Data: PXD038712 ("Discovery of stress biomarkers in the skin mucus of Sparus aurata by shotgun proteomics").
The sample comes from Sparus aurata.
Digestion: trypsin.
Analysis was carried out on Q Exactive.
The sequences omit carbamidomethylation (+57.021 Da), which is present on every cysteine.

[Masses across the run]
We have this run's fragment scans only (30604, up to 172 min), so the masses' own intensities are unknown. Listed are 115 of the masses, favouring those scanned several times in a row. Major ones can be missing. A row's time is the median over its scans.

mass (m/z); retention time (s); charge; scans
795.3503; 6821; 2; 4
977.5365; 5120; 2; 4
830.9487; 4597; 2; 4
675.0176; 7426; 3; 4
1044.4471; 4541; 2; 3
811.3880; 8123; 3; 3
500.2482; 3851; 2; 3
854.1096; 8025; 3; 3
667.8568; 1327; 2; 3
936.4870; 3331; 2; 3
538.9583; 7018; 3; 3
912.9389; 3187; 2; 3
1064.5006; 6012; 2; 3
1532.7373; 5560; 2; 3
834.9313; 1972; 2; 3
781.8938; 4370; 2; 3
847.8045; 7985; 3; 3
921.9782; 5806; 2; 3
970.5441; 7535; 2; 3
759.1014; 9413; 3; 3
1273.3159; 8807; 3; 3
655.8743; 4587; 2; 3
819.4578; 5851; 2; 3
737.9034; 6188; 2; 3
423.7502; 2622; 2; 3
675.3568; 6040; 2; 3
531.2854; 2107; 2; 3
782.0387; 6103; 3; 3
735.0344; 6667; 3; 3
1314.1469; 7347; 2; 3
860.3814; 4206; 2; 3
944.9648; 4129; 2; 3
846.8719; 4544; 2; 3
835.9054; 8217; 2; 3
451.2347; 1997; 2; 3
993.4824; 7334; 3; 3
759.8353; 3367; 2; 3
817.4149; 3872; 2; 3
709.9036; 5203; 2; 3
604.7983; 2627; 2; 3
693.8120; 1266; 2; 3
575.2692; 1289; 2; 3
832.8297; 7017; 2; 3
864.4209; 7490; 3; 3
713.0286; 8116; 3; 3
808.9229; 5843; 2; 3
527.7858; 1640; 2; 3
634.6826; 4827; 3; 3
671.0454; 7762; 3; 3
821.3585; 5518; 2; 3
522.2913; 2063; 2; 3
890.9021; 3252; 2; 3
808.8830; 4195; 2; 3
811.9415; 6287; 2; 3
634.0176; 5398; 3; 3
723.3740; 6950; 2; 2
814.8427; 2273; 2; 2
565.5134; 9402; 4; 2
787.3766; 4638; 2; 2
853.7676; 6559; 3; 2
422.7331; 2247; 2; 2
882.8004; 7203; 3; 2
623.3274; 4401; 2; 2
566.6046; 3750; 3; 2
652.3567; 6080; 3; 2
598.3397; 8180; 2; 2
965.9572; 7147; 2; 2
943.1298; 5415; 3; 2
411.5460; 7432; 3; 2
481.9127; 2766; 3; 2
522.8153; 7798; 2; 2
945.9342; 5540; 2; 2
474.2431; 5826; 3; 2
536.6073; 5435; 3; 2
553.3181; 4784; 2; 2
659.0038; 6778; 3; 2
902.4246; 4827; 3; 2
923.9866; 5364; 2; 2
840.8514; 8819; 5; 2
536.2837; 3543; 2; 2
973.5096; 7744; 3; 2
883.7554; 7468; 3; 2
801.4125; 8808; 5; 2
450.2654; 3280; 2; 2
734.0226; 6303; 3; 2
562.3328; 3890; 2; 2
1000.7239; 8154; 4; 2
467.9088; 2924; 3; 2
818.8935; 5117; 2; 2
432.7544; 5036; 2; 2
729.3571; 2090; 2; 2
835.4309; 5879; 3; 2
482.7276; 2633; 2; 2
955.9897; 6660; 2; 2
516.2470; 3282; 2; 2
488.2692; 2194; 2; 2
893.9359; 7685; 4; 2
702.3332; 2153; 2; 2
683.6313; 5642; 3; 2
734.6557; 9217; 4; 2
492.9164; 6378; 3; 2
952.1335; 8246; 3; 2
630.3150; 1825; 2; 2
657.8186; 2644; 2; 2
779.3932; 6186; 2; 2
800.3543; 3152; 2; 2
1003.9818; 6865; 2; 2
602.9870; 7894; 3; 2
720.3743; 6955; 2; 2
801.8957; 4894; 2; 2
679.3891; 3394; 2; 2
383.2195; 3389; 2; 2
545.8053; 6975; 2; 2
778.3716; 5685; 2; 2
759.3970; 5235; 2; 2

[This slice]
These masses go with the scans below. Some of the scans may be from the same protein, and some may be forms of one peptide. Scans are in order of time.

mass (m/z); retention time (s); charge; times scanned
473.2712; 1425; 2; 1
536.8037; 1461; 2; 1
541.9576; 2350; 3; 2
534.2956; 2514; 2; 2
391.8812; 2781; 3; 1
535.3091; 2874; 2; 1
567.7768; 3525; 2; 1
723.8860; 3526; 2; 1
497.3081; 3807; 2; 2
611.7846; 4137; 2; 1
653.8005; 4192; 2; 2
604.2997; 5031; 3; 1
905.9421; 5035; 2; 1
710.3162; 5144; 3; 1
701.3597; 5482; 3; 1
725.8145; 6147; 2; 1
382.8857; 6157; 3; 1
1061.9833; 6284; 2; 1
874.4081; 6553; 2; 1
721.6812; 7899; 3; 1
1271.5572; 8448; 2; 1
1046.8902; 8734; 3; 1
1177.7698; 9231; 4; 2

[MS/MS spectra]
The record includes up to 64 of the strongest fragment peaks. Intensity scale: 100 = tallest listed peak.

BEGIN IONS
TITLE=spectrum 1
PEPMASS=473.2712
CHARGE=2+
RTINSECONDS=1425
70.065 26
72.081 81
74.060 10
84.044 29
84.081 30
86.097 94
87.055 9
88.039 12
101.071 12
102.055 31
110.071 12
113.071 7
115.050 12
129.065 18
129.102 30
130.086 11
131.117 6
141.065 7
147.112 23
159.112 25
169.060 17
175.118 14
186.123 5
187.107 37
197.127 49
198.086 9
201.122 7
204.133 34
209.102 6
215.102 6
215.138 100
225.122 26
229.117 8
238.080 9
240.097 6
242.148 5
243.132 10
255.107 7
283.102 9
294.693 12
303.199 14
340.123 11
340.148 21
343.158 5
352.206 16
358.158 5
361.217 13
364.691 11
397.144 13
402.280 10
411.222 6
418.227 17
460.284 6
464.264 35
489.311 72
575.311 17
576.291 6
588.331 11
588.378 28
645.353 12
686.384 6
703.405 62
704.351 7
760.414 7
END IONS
What each peak is: y1 = 147.112 | y3 = 402.280 | y4 = 489.311 | y5 = 588.378 | y5^2 = 294.693 | y6 = 703.405 | y6^2 = 352.206 | b2 = 243.132 | b3 = 358.158 | y1-H2O = 129.102 | y1-NH3 = 130.086 | y6-NH3 = 686.384 | b2-H2O = 225.122 | b3-H2O = 340.148 | a1 = 102.055 | a2 = 215.138 | precursor-H2O^2 = 464.264 | internal-VS-CO = 159.112 | internal-VS = 187.107 | internal-ID-CO = 201.122 | internal-DV = 215.102 | internal-ID = 229.117 | immonium V = 72.081 | immonium E-H2O = 84.044 | immonium K-NH3 = 84.081 | immonium L/I = 86.097 | immonium D = 88.039
Best hit: EIDVSVRK
Confidence: near certain, 99%
Source protein: Pyruvate dehydrogenase E1 component subunit alpha (pdha1a, A0A671TQF2)

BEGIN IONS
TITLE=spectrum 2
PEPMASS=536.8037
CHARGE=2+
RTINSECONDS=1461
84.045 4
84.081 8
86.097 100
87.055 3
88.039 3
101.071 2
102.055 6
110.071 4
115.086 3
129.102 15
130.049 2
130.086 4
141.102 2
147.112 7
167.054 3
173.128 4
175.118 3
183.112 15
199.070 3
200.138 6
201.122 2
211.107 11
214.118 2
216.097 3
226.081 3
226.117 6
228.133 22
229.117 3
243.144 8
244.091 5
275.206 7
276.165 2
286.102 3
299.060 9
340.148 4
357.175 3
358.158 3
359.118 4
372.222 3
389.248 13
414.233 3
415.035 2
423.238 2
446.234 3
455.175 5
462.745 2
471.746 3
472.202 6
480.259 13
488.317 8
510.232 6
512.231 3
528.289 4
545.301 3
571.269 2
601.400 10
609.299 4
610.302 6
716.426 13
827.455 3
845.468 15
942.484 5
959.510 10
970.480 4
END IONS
What each peak is: y1 = 147.112 | y2 = 275.206 | y3 = 389.248 | y4 = 488.317 | y5 = 601.400 | y6 = 716.426 | y7 = 845.468 | y7^2 = 423.238 | y8 = 959.510 | y8^2 = 480.259 | b2 = 228.133 | b3 = 357.175 | b4 = 472.202 | y1-H2O = 129.102 | y1-NH3 = 130.086 | y3-NH3 = 372.222 | y7-H2O = 827.455 | y7-H2O^2 = 414.233 | y8-NH3 = 942.484 | y8-NH3^2 = 471.746 | b2-NH3 = 211.107 | b3-NH3 = 340.148 | b4-NH3 = 455.175 | a2 = 200.138 | precursor-NH3^2 = 528.289 | internal-DL-CO = 201.122 | internal-VN = 214.118 | internal-NE-CO = 216.097 | internal-NE-H2O = 226.081 | internal-DL = 229.117 | internal-NK = 243.144 | internal-NE = 244.091 | internal-EDL = 358.158 | internal-NED = 359.118 | immonium E-H2O = 84.045 | immonium K-NH3 = 84.081 | immonium L/I = 86.097 | immonium N = 87.055 | immonium D = 88.039 | immonium E = 102.055
Best hit: LNEDLVNKK
Confidence: near certain, 99%
Source protein: Glutathione S-transferase omega (GSTO1, A0A671WJM6)

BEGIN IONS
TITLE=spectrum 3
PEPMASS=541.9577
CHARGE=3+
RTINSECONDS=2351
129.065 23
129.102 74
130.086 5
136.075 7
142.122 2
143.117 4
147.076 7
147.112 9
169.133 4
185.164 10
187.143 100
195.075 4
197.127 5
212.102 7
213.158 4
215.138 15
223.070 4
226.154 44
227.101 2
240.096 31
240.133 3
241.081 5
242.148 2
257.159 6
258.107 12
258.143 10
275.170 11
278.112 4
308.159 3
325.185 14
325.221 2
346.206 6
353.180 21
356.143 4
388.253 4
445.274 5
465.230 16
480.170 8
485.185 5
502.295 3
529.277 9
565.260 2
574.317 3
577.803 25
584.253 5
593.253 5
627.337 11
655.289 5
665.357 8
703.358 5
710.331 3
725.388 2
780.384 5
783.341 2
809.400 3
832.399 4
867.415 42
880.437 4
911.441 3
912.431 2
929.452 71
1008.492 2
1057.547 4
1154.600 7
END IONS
What each peak is: none made
Best hit: unassigned

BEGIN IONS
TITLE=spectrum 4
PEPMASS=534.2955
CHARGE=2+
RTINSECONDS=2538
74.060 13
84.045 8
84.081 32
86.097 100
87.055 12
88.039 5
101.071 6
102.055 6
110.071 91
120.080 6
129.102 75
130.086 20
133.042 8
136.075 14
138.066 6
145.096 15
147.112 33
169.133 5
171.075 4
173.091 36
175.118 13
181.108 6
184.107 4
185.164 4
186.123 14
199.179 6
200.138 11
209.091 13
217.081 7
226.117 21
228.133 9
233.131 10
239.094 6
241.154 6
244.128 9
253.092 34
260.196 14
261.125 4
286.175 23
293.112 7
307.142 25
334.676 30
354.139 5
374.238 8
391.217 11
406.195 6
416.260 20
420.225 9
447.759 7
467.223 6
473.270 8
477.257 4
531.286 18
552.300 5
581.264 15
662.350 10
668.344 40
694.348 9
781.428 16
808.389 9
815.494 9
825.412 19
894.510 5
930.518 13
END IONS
What each peak is: y1 = 147.112 | y2 = 260.196 | y3 = 374.238 | y7 = 815.494 | y8 = 930.518 | b2 = 253.092 | b3 = 354.139 | b4 = 467.223 | b5 = 581.264 | b6 = 694.348 | b7 = 808.389 | y1-H2O = 129.102 | y1-NH3 = 130.086 | immonium T = 74.060 | immonium K-NH3 = 84.081 | immonium L/I = 86.097 | immonium N = 87.055 | immonium D = 88.039 | immonium H = 110.071
Best hit: HDTININLK
Confidence: near certain, 99%
Source protein: Glutathione S-transferase omega (GSTO1, A0A671WJM6)

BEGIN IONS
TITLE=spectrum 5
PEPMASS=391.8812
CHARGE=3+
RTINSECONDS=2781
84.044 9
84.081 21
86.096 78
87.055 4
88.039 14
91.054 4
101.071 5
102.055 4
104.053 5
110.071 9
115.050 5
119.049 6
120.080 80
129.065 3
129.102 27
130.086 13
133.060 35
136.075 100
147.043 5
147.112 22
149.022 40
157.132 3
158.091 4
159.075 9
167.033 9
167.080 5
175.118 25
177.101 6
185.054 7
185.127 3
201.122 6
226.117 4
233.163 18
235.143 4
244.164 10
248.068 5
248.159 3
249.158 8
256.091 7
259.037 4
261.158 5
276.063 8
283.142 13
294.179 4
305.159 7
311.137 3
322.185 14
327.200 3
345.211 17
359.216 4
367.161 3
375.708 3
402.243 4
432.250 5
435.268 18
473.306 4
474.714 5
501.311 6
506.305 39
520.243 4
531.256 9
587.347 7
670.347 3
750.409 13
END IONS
What each peak is: y1 = 147.112 | y2 = 248.159 | y3 = 345.211 | y4 = 473.306 | y5 = 587.347 | y5^2 = 294.179 | y6 = 750.409 | y6^2 = 375.708 | y7^2 = 432.250 | b2 = 311.137 | y1-H2O = 129.102 | y1-NH3 = 130.086 | y3-H2O = 327.200 | a2 = 283.142 | internal-FL-CO = 233.163 | internal-FL = 261.158 | immonium K-NH3 = 84.081 | immonium L/I = 86.096 | immonium N = 87.055 | immonium F = 120.080 | immonium Y = 136.075
Best hit: YFLYNKPTK
Confidence: near certain, 99%
Source protein: Globoside alpha-1,3-N-acetylgalactosaminyltransferase 1-like (LOC115580400, A0A671YBV5)

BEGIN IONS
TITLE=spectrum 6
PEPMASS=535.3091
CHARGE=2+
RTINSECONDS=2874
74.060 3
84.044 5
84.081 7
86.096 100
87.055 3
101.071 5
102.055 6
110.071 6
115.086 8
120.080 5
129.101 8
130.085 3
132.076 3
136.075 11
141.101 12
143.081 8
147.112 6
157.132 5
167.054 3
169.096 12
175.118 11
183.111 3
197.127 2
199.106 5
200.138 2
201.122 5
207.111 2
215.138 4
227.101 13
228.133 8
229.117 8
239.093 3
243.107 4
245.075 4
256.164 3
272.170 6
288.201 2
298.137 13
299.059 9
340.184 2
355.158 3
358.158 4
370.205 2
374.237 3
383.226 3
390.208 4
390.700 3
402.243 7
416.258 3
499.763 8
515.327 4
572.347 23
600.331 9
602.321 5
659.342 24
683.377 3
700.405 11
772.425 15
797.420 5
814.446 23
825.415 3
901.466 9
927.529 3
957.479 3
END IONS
What each peak is: y1 = 175.118 | y2 = 288.201 | y3 = 402.243 | y4 = 515.327 | y5 = 572.347 | y6 = 700.405 | y7 = 814.446 | y8 = 927.529 | b2 = 143.081 | b3 = 256.164 | b4 = 370.205 | y6-NH3 = 683.377 | y7-NH3 = 797.420 | a2 = 115.086 | internal-IN-CO = 200.138 | internal-IN = 228.133 | internal-NQ = 243.107 | immonium Q-NH3 = 84.044 | immonium L/I = 86.096 | immonium N = 87.055 | immonium Q = 101.071
Best hit: AAINQGINLR
Confidence: near certain, 99%
Source protein: Leukocyte cell derived chemotaxin 2, tandem duplicate 1 (lect2.1, A0A671X1X3)
Likely also present: IDELPEGAVK (2+), giving y1 = 147.112 | b2 = 229.117 | b3 = 358.158 | y4 = 374.237 | y6 = 600.331 | y9 = 957.479

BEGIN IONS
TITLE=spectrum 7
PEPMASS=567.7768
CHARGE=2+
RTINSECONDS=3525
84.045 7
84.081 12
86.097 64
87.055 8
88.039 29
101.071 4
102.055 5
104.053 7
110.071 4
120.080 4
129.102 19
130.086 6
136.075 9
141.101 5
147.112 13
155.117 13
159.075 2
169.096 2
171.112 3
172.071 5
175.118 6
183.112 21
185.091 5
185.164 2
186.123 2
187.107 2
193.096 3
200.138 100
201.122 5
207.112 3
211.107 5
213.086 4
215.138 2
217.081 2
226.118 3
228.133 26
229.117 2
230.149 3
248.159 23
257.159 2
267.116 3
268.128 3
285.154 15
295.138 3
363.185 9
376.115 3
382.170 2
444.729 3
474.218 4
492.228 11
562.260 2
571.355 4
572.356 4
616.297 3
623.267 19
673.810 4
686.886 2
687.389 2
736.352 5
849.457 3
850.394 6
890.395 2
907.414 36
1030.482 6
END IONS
What each peak is: y1 = 147.112 | y2 = 248.159 | y3 = 363.185 | y4 = 492.228 | y5 = 623.267 | y6 = 736.352 | y7 = 850.394 | y8 = 907.414 | b2 = 228.133 | b3 = 285.154 | y1-H2O = 129.102 | y1-NH3 = 130.086 | y2-H2O = 230.149 | y4-H2O = 474.218 | y8-NH3 = 890.395 | b2-NH3 = 211.107 | b3-NH3 = 268.128 | b4-NH3 = 382.170 | a1 = 87.055 | a2 = 200.138 | a3 = 257.159 | internal-LG = 171.112 | internal-GN = 172.071 | internal-DT = 217.081 | internal-MED = 376.115 | immonium E-H2O = 84.045 | immonium K-NH3 = 84.081 | immonium L/I = 86.097 | immonium D = 88.039 | immonium E = 102.055 | immonium M = 104.053
Best hit: NLGNIMEDTK
Confidence: near certain, 99%
Source protein: Protein S100-A16-like (si:ch211-105c13.3, A0A671XBP9)

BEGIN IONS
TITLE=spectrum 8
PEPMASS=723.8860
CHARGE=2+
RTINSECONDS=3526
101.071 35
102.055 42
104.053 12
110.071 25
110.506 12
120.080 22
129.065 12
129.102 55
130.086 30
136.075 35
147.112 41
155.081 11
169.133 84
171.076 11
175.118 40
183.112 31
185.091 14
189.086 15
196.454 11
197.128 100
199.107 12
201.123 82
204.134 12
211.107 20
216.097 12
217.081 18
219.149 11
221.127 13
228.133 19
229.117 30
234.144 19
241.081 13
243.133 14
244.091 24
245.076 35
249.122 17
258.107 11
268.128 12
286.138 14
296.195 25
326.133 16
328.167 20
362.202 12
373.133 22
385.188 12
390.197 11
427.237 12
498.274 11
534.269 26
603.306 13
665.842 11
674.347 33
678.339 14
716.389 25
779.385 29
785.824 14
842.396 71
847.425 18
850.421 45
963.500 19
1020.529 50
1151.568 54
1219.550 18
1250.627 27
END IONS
What each peak is: y1 = 147.112 | y2 = 234.144 | y3 = 362.202 | y6 = 678.339 | y7 = 779.385 | y7^2 = 390.197 | y8 = 850.421 | y9 = 963.500 | y10 = 1020.529 | y11 = 1151.568 | y12 = 1250.627 | y13^2 = 674.347 | b2 = 197.128 | b3 = 296.195 | b4 = 427.237 | y1-H2O = 129.102 | y1-NH3 = 130.086 | a2 = 169.133 | internal-PVM = 328.167 | internal-PVMG = 385.188 | internal-PVMGL = 498.274 | immonium Q = 101.071 | immonium M = 104.053
Best hit: VPVMGLATSTQQSK
Confidence: near certain, 99%
Source protein: Ribosome biogenesis regulatory protein (RRS1, A0A671YLJ6)

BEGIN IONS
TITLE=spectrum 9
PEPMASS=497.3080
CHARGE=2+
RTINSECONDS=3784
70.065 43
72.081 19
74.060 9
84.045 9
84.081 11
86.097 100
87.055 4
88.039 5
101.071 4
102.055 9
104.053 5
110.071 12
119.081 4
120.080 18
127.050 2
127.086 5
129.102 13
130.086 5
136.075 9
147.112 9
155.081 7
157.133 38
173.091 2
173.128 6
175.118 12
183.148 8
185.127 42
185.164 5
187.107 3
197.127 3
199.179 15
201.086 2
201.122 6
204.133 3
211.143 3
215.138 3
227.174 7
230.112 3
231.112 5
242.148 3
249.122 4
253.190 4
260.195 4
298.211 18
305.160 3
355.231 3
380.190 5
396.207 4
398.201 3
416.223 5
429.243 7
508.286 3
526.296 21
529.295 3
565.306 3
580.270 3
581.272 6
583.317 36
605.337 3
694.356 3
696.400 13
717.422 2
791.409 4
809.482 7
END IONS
What each peak is: y1 = 147.112 | y2 = 204.133 | y5 = 429.243 | y6 = 526.296 | y7 = 583.317 | y8 = 696.400 | y9 = 809.482 | b2 = 185.127 | b3 = 298.211 | y1-H2O = 129.102 | y1-NH3 = 130.086 | y2-NH3 = 187.107 | a2 = 157.133 | internal-GP-CO = 127.086 | internal-GP = 155.081 | internal-IL-CO = 199.179 | internal-IL = 227.174 | internal-PPGAG = 380.190 | immonium P = 70.065 | immonium K-NH3 = 84.081 | immonium L/I = 86.097
Best hit: AILLGPPGAGK
Confidence: near certain, 99%
Source protein: Adenylate kinase 2, mitochondrial (AK2, A0A671XBJ9)

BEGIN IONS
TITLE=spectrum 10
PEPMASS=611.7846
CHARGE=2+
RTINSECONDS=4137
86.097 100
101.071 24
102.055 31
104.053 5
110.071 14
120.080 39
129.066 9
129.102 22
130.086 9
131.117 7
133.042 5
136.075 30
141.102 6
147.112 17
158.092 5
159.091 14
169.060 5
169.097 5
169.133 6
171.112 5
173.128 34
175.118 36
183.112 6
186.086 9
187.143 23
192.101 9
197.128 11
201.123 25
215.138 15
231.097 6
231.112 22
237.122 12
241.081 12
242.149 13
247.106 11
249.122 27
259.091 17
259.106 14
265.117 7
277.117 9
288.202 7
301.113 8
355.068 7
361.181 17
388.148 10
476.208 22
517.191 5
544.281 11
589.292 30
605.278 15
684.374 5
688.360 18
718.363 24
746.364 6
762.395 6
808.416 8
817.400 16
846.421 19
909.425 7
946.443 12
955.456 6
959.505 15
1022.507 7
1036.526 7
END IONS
What each peak is: y1 = 175.118 | y3 = 361.181 | y4 = 476.208 | y5 = 589.292 | y6 = 688.360 | y7 = 817.400 | y8 = 946.443 | b2 = 277.117 | y1-NH3 = 158.092 | b2-H2O = 259.106 | b3-H2O = 388.148 | b4-H2O = 517.191 | a1 = 102.055 | a2 = 249.122 | internal-EE-CO = 231.097 | internal-EE-H2O = 241.081 | internal-EE = 259.091 | immonium L/I = 86.097 | immonium F = 120.080
Best hit: EFEEVIDADR
Confidence: near certain, 99%
Source protein: 45 kDa calcium-binding protein (SDF4, A0A671TYE4)
Likely also present: YTLQINNMAR (2+), giving b2 = 265.117 | y5 = 605.278 | y6 = 718.363 | y7 = 846.421 | y8 = 959.505

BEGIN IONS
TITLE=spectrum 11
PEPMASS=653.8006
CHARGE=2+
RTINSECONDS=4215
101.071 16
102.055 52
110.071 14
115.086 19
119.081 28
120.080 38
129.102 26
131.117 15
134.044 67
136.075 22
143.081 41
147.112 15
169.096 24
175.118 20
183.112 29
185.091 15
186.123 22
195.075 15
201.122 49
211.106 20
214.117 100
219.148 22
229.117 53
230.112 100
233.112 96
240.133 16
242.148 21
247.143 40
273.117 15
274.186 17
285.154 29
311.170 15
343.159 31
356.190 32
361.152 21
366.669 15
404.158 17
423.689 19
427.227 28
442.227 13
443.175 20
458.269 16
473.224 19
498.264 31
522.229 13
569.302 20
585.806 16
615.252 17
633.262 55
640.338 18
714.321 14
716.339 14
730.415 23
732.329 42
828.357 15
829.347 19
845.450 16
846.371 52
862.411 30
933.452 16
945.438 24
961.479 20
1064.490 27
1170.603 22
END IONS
What each peak is: none made
Best hit: unidentified

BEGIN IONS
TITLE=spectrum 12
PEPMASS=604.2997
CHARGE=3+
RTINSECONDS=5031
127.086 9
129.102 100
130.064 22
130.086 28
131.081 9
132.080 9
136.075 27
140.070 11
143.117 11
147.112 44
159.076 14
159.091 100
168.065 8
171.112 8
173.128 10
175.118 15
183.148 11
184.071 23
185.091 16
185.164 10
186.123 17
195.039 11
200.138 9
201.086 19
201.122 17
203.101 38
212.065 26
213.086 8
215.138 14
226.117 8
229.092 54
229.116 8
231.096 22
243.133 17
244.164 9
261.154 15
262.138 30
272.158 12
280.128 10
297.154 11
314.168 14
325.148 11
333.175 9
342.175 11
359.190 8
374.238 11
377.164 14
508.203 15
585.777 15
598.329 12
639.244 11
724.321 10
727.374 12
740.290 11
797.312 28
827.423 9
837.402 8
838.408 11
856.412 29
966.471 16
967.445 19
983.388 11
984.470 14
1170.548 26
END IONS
What each peak is: y1 = 147.112 | y2 = 261.154 | y2^2 = 131.081 | y3 = 374.238 | y5 = 598.329 | y6 = 727.374 | y7 = 856.412 | y8 = 984.470 | y9 = 1170.548 | y9^2 = 585.777 | b2 = 229.092 | b3 = 342.175 | y1-H2O = 129.102 | y1-NH3 = 130.086 | y7-H2O = 838.408 | y8-NH3 = 967.445 | b2-NH3 = 212.065 | b3-NH3 = 325.148 | internal-IEA = 314.168 | immonium W = 159.091
Best hit: NNIEAVWQEESHLNK
Confidence: very likely, 90%
Source protein: Globoside alpha-1,3-N-acetylgalactosaminyltransferase 1-like (LOC115580400, A0A671YBV5)
Likely also present: TEGKPSINWGTMMDDK (3+), giving b2 = 231.096 | y2 = 262.138 | y3 = 377.164 | y4 = 508.203 | y5 = 639.244 | y6 = 740.290 | y7 = 797.312 | b8 = 827.423 | y8 = 983.388

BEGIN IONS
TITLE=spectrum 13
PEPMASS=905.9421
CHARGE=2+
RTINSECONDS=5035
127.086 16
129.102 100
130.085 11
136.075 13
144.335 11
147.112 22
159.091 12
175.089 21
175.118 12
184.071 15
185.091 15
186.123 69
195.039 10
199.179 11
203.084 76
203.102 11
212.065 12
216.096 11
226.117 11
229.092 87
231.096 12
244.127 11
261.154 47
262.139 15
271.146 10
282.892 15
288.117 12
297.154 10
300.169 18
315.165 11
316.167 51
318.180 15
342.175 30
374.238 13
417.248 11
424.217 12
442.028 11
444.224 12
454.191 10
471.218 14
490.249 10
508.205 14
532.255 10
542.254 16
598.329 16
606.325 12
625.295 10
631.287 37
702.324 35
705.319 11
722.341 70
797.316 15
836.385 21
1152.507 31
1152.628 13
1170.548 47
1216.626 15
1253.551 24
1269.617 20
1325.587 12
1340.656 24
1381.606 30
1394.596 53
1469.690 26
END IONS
The same neutral mass as scan 12, at another charge and at about the same time. Recurring here: scan 12's b2, b3, y1, y2, y3, y5 and y9.
What each peak is: y1 = 147.112 | y2 = 261.154 | y3 = 374.238 | y5 = 598.329 | y9 = 1170.548 | y10 = 1269.617 | y11 = 1340.656 | y12 = 1469.690 | b2 = 229.092 | b3 = 342.175 | b4 = 471.218 | b5 = 542.254 | y1-H2O = 129.102 | y1-NH3 = 130.085 | y2-NH3 = 244.127 | b2-NH3 = 212.065 | b4-NH3 = 454.191 | immonium W = 159.091
Best hit: NNIEAVWQEESHLNK
Confidence: near certain, 99%
Source protein: Globoside alpha-1,3-N-acetylgalactosaminyltransferase 1-like (LOC115580400, A0A671YBV5)
Likely also present: TEGKPSINWGTMMDDK (2+), giving b2 = 231.096 | y2 = 262.139 | b3 = 288.117 | y4 = 508.205 | y7 = 797.316 | y12 = 1394.596

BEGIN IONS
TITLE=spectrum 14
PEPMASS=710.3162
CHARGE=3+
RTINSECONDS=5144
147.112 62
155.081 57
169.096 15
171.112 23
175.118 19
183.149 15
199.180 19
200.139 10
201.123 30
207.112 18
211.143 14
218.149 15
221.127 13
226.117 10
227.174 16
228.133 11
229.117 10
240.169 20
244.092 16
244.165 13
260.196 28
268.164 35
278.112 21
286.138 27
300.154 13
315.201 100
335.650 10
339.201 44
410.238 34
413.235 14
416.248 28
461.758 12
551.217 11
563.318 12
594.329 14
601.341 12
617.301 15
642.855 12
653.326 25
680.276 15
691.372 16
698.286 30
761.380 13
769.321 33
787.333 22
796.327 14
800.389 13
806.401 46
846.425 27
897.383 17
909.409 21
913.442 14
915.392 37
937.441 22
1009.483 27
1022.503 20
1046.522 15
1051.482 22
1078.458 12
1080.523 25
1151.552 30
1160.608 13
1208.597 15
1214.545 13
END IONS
What each peak is: y1 = 147.112 | y2 = 218.149 | y3 = 315.201 | y4 = 416.248 | y5 = 563.318 | y6 = 691.372 | y7 = 806.401 | y8 = 937.441 | y9 = 1051.482 | y10 = 1214.545 | b8 = 787.333 | b9 = 915.392 | b10 = 1078.458 | y2-H2O = 200.139 | y2-NH3 = 201.123 | b6-H2O = 551.217 | b7-H2O = 698.286 | b8-H2O = 769.321 | b9-H2O = 897.383
Best hit: EGASHSFAQYNMDQFTPAK
Confidence: near certain, 99%
Source protein: F-actin-capping protein subunit alpha (capza1b, A0A671UWB1)

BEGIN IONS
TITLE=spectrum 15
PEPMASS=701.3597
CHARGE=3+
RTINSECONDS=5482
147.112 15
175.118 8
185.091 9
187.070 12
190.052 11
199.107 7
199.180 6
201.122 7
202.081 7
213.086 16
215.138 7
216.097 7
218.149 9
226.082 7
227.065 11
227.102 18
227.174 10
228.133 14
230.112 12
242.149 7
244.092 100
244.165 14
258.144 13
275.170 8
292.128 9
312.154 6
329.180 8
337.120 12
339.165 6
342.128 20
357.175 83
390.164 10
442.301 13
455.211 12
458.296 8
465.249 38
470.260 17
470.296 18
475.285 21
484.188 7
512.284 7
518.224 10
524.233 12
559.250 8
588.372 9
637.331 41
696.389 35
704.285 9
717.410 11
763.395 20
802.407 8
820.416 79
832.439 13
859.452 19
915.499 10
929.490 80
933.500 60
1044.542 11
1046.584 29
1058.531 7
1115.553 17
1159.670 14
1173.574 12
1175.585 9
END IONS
What each peak is: y1 = 147.112 | y2 = 275.170 | y4 = 475.285 | y5 = 588.372 | y6 = 717.410 | y7 = 832.439 | y8 = 929.490 | y8^2 = 465.249 | y9 = 1058.531 | y10 = 1115.553 | b4 = 470.296 | b6 = 696.389 | b7 = 859.452 | b10 = 1173.574 | y2-NH3 = 258.144 | a4 = 442.301 | internal-SIQ = 329.180 | internal-EPD = 342.128 | internal-PEY = 390.164 | internal-DLPE = 455.211 | internal-PEYQ = 518.224 | internal-PEYQGE = 704.285
Best hit: KIDLPEYQGEPDEISIQK
Confidence: near certain, 99%
Source protein: Inosine triphosphate pyrophosphatase (ITPA, A0A671UZR3)
Likely also present: DQLLLGPTYGTPK (2+), giving b2 = 244.092 | y2 = 244.165 | b3 = 357.175 | b4 = 470.260 | y7 = 763.395 | y8 = 820.416 | y9 = 933.500 | y10 = 1046.584 | y11 = 1159.670

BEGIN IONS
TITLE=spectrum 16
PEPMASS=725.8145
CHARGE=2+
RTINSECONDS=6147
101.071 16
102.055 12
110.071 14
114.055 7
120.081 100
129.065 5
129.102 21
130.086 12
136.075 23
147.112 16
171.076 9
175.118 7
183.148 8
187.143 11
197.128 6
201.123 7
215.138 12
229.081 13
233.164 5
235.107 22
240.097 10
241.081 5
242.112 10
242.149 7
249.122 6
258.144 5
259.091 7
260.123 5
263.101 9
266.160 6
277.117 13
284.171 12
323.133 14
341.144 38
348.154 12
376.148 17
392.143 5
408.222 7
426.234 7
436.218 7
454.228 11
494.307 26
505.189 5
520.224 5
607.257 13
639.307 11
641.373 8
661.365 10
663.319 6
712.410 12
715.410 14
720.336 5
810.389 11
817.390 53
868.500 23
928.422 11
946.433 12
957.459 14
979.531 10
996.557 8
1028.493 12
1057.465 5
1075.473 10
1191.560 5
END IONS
What each peak is: y1 = 147.112 | y4 = 520.224 | y5 = 607.257 | y6 = 720.336 | y7 = 817.390 | y8 = 946.433 | y9 = 1075.473 | b1 = 114.055 | b2 = 229.081 | b3 = 376.148 | b4 = 505.189 | y1-H2O = 129.102 | y1-NH3 = 130.086 | y2-H2O = 258.144 | y8-H2O = 928.422 | y9-H2O = 1057.465 | a3 = 348.154 | internal-DFE = 392.143 | immonium E = 102.055 | immonium F = 120.081
Best hit: (ac)-ADFEEPLSDEEK
Confidence: near certain, 99%
Source protein: F-actin-capping protein subunit alpha (capza1b, A0A671UWB1)

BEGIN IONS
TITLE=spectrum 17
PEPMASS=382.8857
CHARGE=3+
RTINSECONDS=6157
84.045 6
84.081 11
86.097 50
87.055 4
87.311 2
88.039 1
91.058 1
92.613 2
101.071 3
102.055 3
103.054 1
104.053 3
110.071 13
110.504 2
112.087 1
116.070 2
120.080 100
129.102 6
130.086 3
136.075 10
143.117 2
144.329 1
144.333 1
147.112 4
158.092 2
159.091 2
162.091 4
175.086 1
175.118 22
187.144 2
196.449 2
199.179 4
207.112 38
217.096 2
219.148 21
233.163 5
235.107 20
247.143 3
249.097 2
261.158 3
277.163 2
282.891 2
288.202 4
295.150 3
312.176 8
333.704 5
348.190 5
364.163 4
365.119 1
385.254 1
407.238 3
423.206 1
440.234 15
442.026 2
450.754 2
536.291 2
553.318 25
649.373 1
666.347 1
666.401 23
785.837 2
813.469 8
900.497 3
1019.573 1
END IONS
What each peak is: y1 = 175.118 | y2 = 312.176 | y3 = 440.234 | y4 = 553.318 | y4^2 = 277.163 | y5 = 666.401 | y5^2 = 333.704 | y6 = 813.469 | y6^2 = 407.238 | y7 = 900.497 | y7^2 = 450.754 | b2 = 247.143 | y1-NH3 = 158.092 | y2-NH3 = 295.150 | y3-NH3 = 423.206 | y4-NH3 = 536.291 | y5-NH3 = 649.373 | a2 = 219.148 | internal-FS-CO = 207.112 | internal-FS-H2O = 217.096 | internal-FL-CO = 233.163 | internal-FS = 235.107 | internal-FL = 261.158 | internal-SFL = 348.190 | immonium Q-NH3 = 84.045 | immonium L/I = 86.097 | immonium Q = 101.071 | immonium H = 110.071 | immonium R-NH3 = 112.087 | immonium F = 120.080
Best hit: VFSFLLQHR
Confidence: near certain, 99%
Source protein: Ectonucleotide pyrophosphatase/phosphodiesterase 2 (enpp2l, A0A671UCD7)

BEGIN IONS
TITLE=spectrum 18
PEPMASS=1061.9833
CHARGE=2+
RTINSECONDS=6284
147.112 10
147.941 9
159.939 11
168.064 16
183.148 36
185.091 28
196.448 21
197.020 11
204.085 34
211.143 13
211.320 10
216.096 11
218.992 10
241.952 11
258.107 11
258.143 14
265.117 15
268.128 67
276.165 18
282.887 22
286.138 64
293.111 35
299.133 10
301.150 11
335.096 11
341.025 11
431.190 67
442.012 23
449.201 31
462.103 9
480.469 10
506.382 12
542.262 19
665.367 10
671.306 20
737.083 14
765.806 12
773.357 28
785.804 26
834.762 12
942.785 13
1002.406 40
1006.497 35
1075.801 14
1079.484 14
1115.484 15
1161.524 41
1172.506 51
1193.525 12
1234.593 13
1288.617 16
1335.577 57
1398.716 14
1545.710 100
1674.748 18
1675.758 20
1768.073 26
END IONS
What each peak is: y2 = 276.165 | y4 = 542.262 | y5 = 671.306 | y8 = 1002.406 | y9 = 1115.484 | y10 = 1172.506 | y11 = 1335.577 | y13 = 1545.710 | y13^2 = 773.357 | y14 = 1674.748 | b2 = 185.091 | b3 = 286.138 | b4 = 449.201 | b3-H2O = 268.128 | b4-H2O = 431.190 | a3 = 258.143 | internal-PI-CO = 183.148 | internal-PI = 211.143 | internal-TY = 265.117 | internal-YE = 293.111 | y14 13C = 1675.758
Best hit: (ac)-AATYEPIYGLSEDEHETR
Confidence: near certain, 99%
Source protein: HECT-type E3 ubiquitin transferase (NEDD4L, A0A671VSK9)

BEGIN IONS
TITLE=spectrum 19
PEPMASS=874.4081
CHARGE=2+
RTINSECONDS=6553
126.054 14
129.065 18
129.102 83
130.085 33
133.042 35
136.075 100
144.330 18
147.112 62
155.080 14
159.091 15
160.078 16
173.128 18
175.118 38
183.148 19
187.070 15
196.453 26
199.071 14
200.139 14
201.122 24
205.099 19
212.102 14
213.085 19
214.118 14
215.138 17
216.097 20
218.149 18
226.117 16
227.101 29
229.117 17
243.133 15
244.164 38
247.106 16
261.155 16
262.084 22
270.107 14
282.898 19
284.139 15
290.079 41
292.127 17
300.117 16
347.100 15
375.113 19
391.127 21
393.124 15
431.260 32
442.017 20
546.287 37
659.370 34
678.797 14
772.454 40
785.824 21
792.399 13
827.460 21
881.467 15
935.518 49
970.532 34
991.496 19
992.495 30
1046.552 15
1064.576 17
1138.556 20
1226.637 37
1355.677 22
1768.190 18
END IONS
What each peak is: y1 = 147.112 | y4 = 431.260 | y5 = 546.287 | y6 = 659.370 | y7 = 772.454 | y8 = 935.518 | y10 = 1226.637 | y11 = 1355.677 | b3 = 393.124 | y1-H2O = 129.102 | y1-NH3 = 130.085 | y9-NH3 = 1046.552 | b3-H2O = 375.113 | a2 = 205.099 | internal-TCE = 391.127 | immonium C(cam) = 133.042 | immonium Y = 136.075
Best hit: MTCEYQYLLDNGIK
Confidence: near certain, 99%
Source protein: Dual specificity protein phosphatase 23 (DUSP23, A0A671WCN5)

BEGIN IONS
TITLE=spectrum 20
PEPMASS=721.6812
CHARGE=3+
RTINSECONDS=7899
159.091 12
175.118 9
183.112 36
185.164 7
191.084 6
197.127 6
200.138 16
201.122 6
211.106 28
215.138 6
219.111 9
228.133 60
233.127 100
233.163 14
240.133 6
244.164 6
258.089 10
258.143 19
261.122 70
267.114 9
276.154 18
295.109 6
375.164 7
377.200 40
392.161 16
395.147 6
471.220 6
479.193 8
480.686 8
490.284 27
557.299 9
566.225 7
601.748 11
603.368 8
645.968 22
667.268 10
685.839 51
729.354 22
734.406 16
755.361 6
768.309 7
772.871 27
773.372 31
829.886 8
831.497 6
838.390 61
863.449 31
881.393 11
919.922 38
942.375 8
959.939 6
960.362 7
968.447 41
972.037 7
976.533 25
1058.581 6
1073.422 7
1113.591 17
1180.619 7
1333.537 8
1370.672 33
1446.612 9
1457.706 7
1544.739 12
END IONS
What each peak is: none made
Best hit: none found

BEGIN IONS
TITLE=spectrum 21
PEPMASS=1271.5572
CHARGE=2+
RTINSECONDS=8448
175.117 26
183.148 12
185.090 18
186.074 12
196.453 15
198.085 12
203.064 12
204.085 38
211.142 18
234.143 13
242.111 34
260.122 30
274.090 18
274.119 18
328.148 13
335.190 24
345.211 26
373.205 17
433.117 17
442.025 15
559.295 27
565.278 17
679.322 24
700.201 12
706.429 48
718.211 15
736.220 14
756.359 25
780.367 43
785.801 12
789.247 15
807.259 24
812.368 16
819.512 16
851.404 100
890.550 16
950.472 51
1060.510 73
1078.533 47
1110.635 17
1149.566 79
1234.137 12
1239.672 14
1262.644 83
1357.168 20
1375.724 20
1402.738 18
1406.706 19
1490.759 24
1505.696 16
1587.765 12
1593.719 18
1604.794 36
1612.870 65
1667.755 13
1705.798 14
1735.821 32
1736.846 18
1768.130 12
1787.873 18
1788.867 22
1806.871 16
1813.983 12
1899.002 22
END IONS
What each peak is: y2 = 234.143 | y3 = 335.190 | y5 = 565.278 | y6 = 679.322 | y7 = 780.367 | y8 = 851.404 | y9 = 950.472 | y10 = 1078.533 | y11 = 1149.566 | y12 = 1262.644 | y13 = 1375.724 | y14 = 1490.759 | y15 = 1604.794 | y17 = 1806.871 | b2 = 203.064 | b4 = 433.117 | b7 = 736.220 | b8 = 807.259 | y10-H2O = 1060.510 | y15-NH3 = 1587.765 | y17-H2O = 1788.867 | b7-H2O = 718.211 | b8-H2O = 789.247
Best hit: SDDDSSEAMNDILAQVATNTETSK
Confidence: near certain, 99%
Source protein: AP-1 complex subunit gamma (AP1G1, A0A671XXD9)

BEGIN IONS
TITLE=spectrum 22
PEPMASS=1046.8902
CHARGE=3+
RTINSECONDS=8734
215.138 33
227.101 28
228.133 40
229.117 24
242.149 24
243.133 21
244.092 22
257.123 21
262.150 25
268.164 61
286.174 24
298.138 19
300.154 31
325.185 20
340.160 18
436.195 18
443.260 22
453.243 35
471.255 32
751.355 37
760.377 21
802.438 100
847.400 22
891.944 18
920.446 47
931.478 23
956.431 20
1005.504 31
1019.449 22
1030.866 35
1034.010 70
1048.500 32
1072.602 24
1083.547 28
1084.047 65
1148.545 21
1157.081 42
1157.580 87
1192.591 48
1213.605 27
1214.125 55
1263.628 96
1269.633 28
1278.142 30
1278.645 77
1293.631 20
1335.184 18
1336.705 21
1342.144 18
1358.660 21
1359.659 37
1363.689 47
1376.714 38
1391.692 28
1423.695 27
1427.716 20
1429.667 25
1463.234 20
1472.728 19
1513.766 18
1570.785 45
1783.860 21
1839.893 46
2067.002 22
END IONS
What each peak is: y2 = 262.150 | y8 = 802.438 | y9 = 931.478 | y11 = 1192.591 | y12 = 1263.628 | y13 = 1376.714 | y14 = 1513.766 | y15 = 1570.785 | y17^2 = 891.944 | y18 = 1839.893 | y18^2 = 920.446 | y20^2 = 1005.504 | y21 = 2067.002 | y21^2 = 1034.010 | y22^2 = 1083.547 | y23^2 = 1157.081 | y25^2 = 1278.142 | y28^2 = 1391.692 | b2 = 215.138 | b3 = 286.174 | b6 = 471.255 | b11 = 1072.602 | y25-NH3^2 = 1269.633 | b3-H2O = 268.164 | b6-H2O = 453.243 | a6 = 443.260 | internal-EP = 227.101 | internal-GGI = 228.133 | internal-IE = 243.133 | internal-NE = 244.092 | internal-AAGG = 257.123 | internal-GIE = 300.154 | internal-GIGP = 325.185 | y22^2 13C = 1084.047 | y23^2 13C = 1157.580 | y25^2 13C = 1278.645
Best hit: ITAAGGIELFVGGIGPDGHIAFNEPGSSLVSR
Confidence: very likely, 90%
Source protein: Glucosamine-6-phosphate isomerase (GNPDA1, A0A671WXN5)

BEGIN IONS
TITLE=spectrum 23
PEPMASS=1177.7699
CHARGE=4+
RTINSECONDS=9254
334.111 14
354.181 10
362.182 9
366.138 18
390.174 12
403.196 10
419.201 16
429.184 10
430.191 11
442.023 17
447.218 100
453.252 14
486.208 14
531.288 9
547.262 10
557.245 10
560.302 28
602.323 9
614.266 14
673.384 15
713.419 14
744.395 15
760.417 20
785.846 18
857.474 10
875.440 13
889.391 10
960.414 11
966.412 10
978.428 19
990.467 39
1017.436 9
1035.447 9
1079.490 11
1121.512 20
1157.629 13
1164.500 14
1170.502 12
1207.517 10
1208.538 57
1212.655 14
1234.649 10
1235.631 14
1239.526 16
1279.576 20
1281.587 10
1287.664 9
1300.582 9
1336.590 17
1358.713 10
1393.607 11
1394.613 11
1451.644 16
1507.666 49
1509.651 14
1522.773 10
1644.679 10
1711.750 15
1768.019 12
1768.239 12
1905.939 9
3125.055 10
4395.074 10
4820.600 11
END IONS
What each peak is: none made
Best hit: not identified

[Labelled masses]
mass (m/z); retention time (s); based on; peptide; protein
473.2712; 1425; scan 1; EIDVSVRK; pdha1a
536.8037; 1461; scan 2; LNEDLVNKK; GSTO1
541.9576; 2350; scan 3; unassigned; -
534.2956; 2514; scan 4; HDTININLK; GSTO1
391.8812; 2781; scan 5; YFLYNKPTK; Globoside alpha-1,3-N-acetylgalactosaminyltransferase 1-like (A0A671YBV5)
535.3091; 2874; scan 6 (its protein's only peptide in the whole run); AAINQGINLR; lect2.1 (rests on one peptide)
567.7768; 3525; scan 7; NLGNIMEDTK; si:ch211-105c13.3
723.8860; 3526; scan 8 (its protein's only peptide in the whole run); VPVMGLATSTQQSK; RRS1 (rests on one peptide)
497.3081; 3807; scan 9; AILLGPPGAGK; AK2
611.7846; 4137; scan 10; EFEEVIDADR; SDF4
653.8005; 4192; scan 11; unassigned; -
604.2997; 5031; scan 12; NNIEAVWQEESHLNK; Globoside alpha-1,3-N-acetylgalactosaminyltransferase 1-like (A0A671YBV5)
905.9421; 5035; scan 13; NNIEAVWQEESHLNK; Globoside alpha-1,3-N-acetylgalactosaminyltransferase 1-like (A0A671YBV5)
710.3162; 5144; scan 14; EGASHSFAQYNMDQFTPAK; capza1b
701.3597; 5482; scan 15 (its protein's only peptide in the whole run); KIDLPEYQGEPDEISIQK; ITPA (rests on one peptide)
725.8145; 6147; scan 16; (ac)-ADFEEPLSDEEK; capza1b
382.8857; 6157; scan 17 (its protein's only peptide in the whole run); VFSFLLQHR; enpp2l (rests on one peptide)
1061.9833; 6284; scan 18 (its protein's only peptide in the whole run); (ac)-AATYEPIYGLSEDEHETR; NEDD4L (rests on one peptide)
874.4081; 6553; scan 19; MTCEYQYLLDNGIK; DUSP23
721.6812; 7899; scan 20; unassigned; -
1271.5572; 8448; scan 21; SDDDSSEAMNDILAQVATNTETSK; AP1G1
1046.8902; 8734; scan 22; ITAAGGIELFVGGIGPDGHIAFNEPGSSLVSR; GNPDA1
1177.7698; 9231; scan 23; unassigned; -

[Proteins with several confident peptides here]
- Scans 2 and 4: 2 peptides of Glutathione S-transferase omega (GSTO1, A0A671WJM6). These scans cover residues 47-55 and 152-160 of its 239 residues.
- Scans 5, 12 and 13: 2 peptides of Globoside alpha-1,3-N-acetylgalactosaminyltransferase 1-like (LOC115580400, A0A671YBV5). These scans cover residues 313-336 of its 375 residues.
- Scans 14 and 16: 2 peptides of F-actin-capping protein subunit alpha (capza1b, A0A671UWB1). These scans cover residues 2-13 and 48-66 of its 286 residues.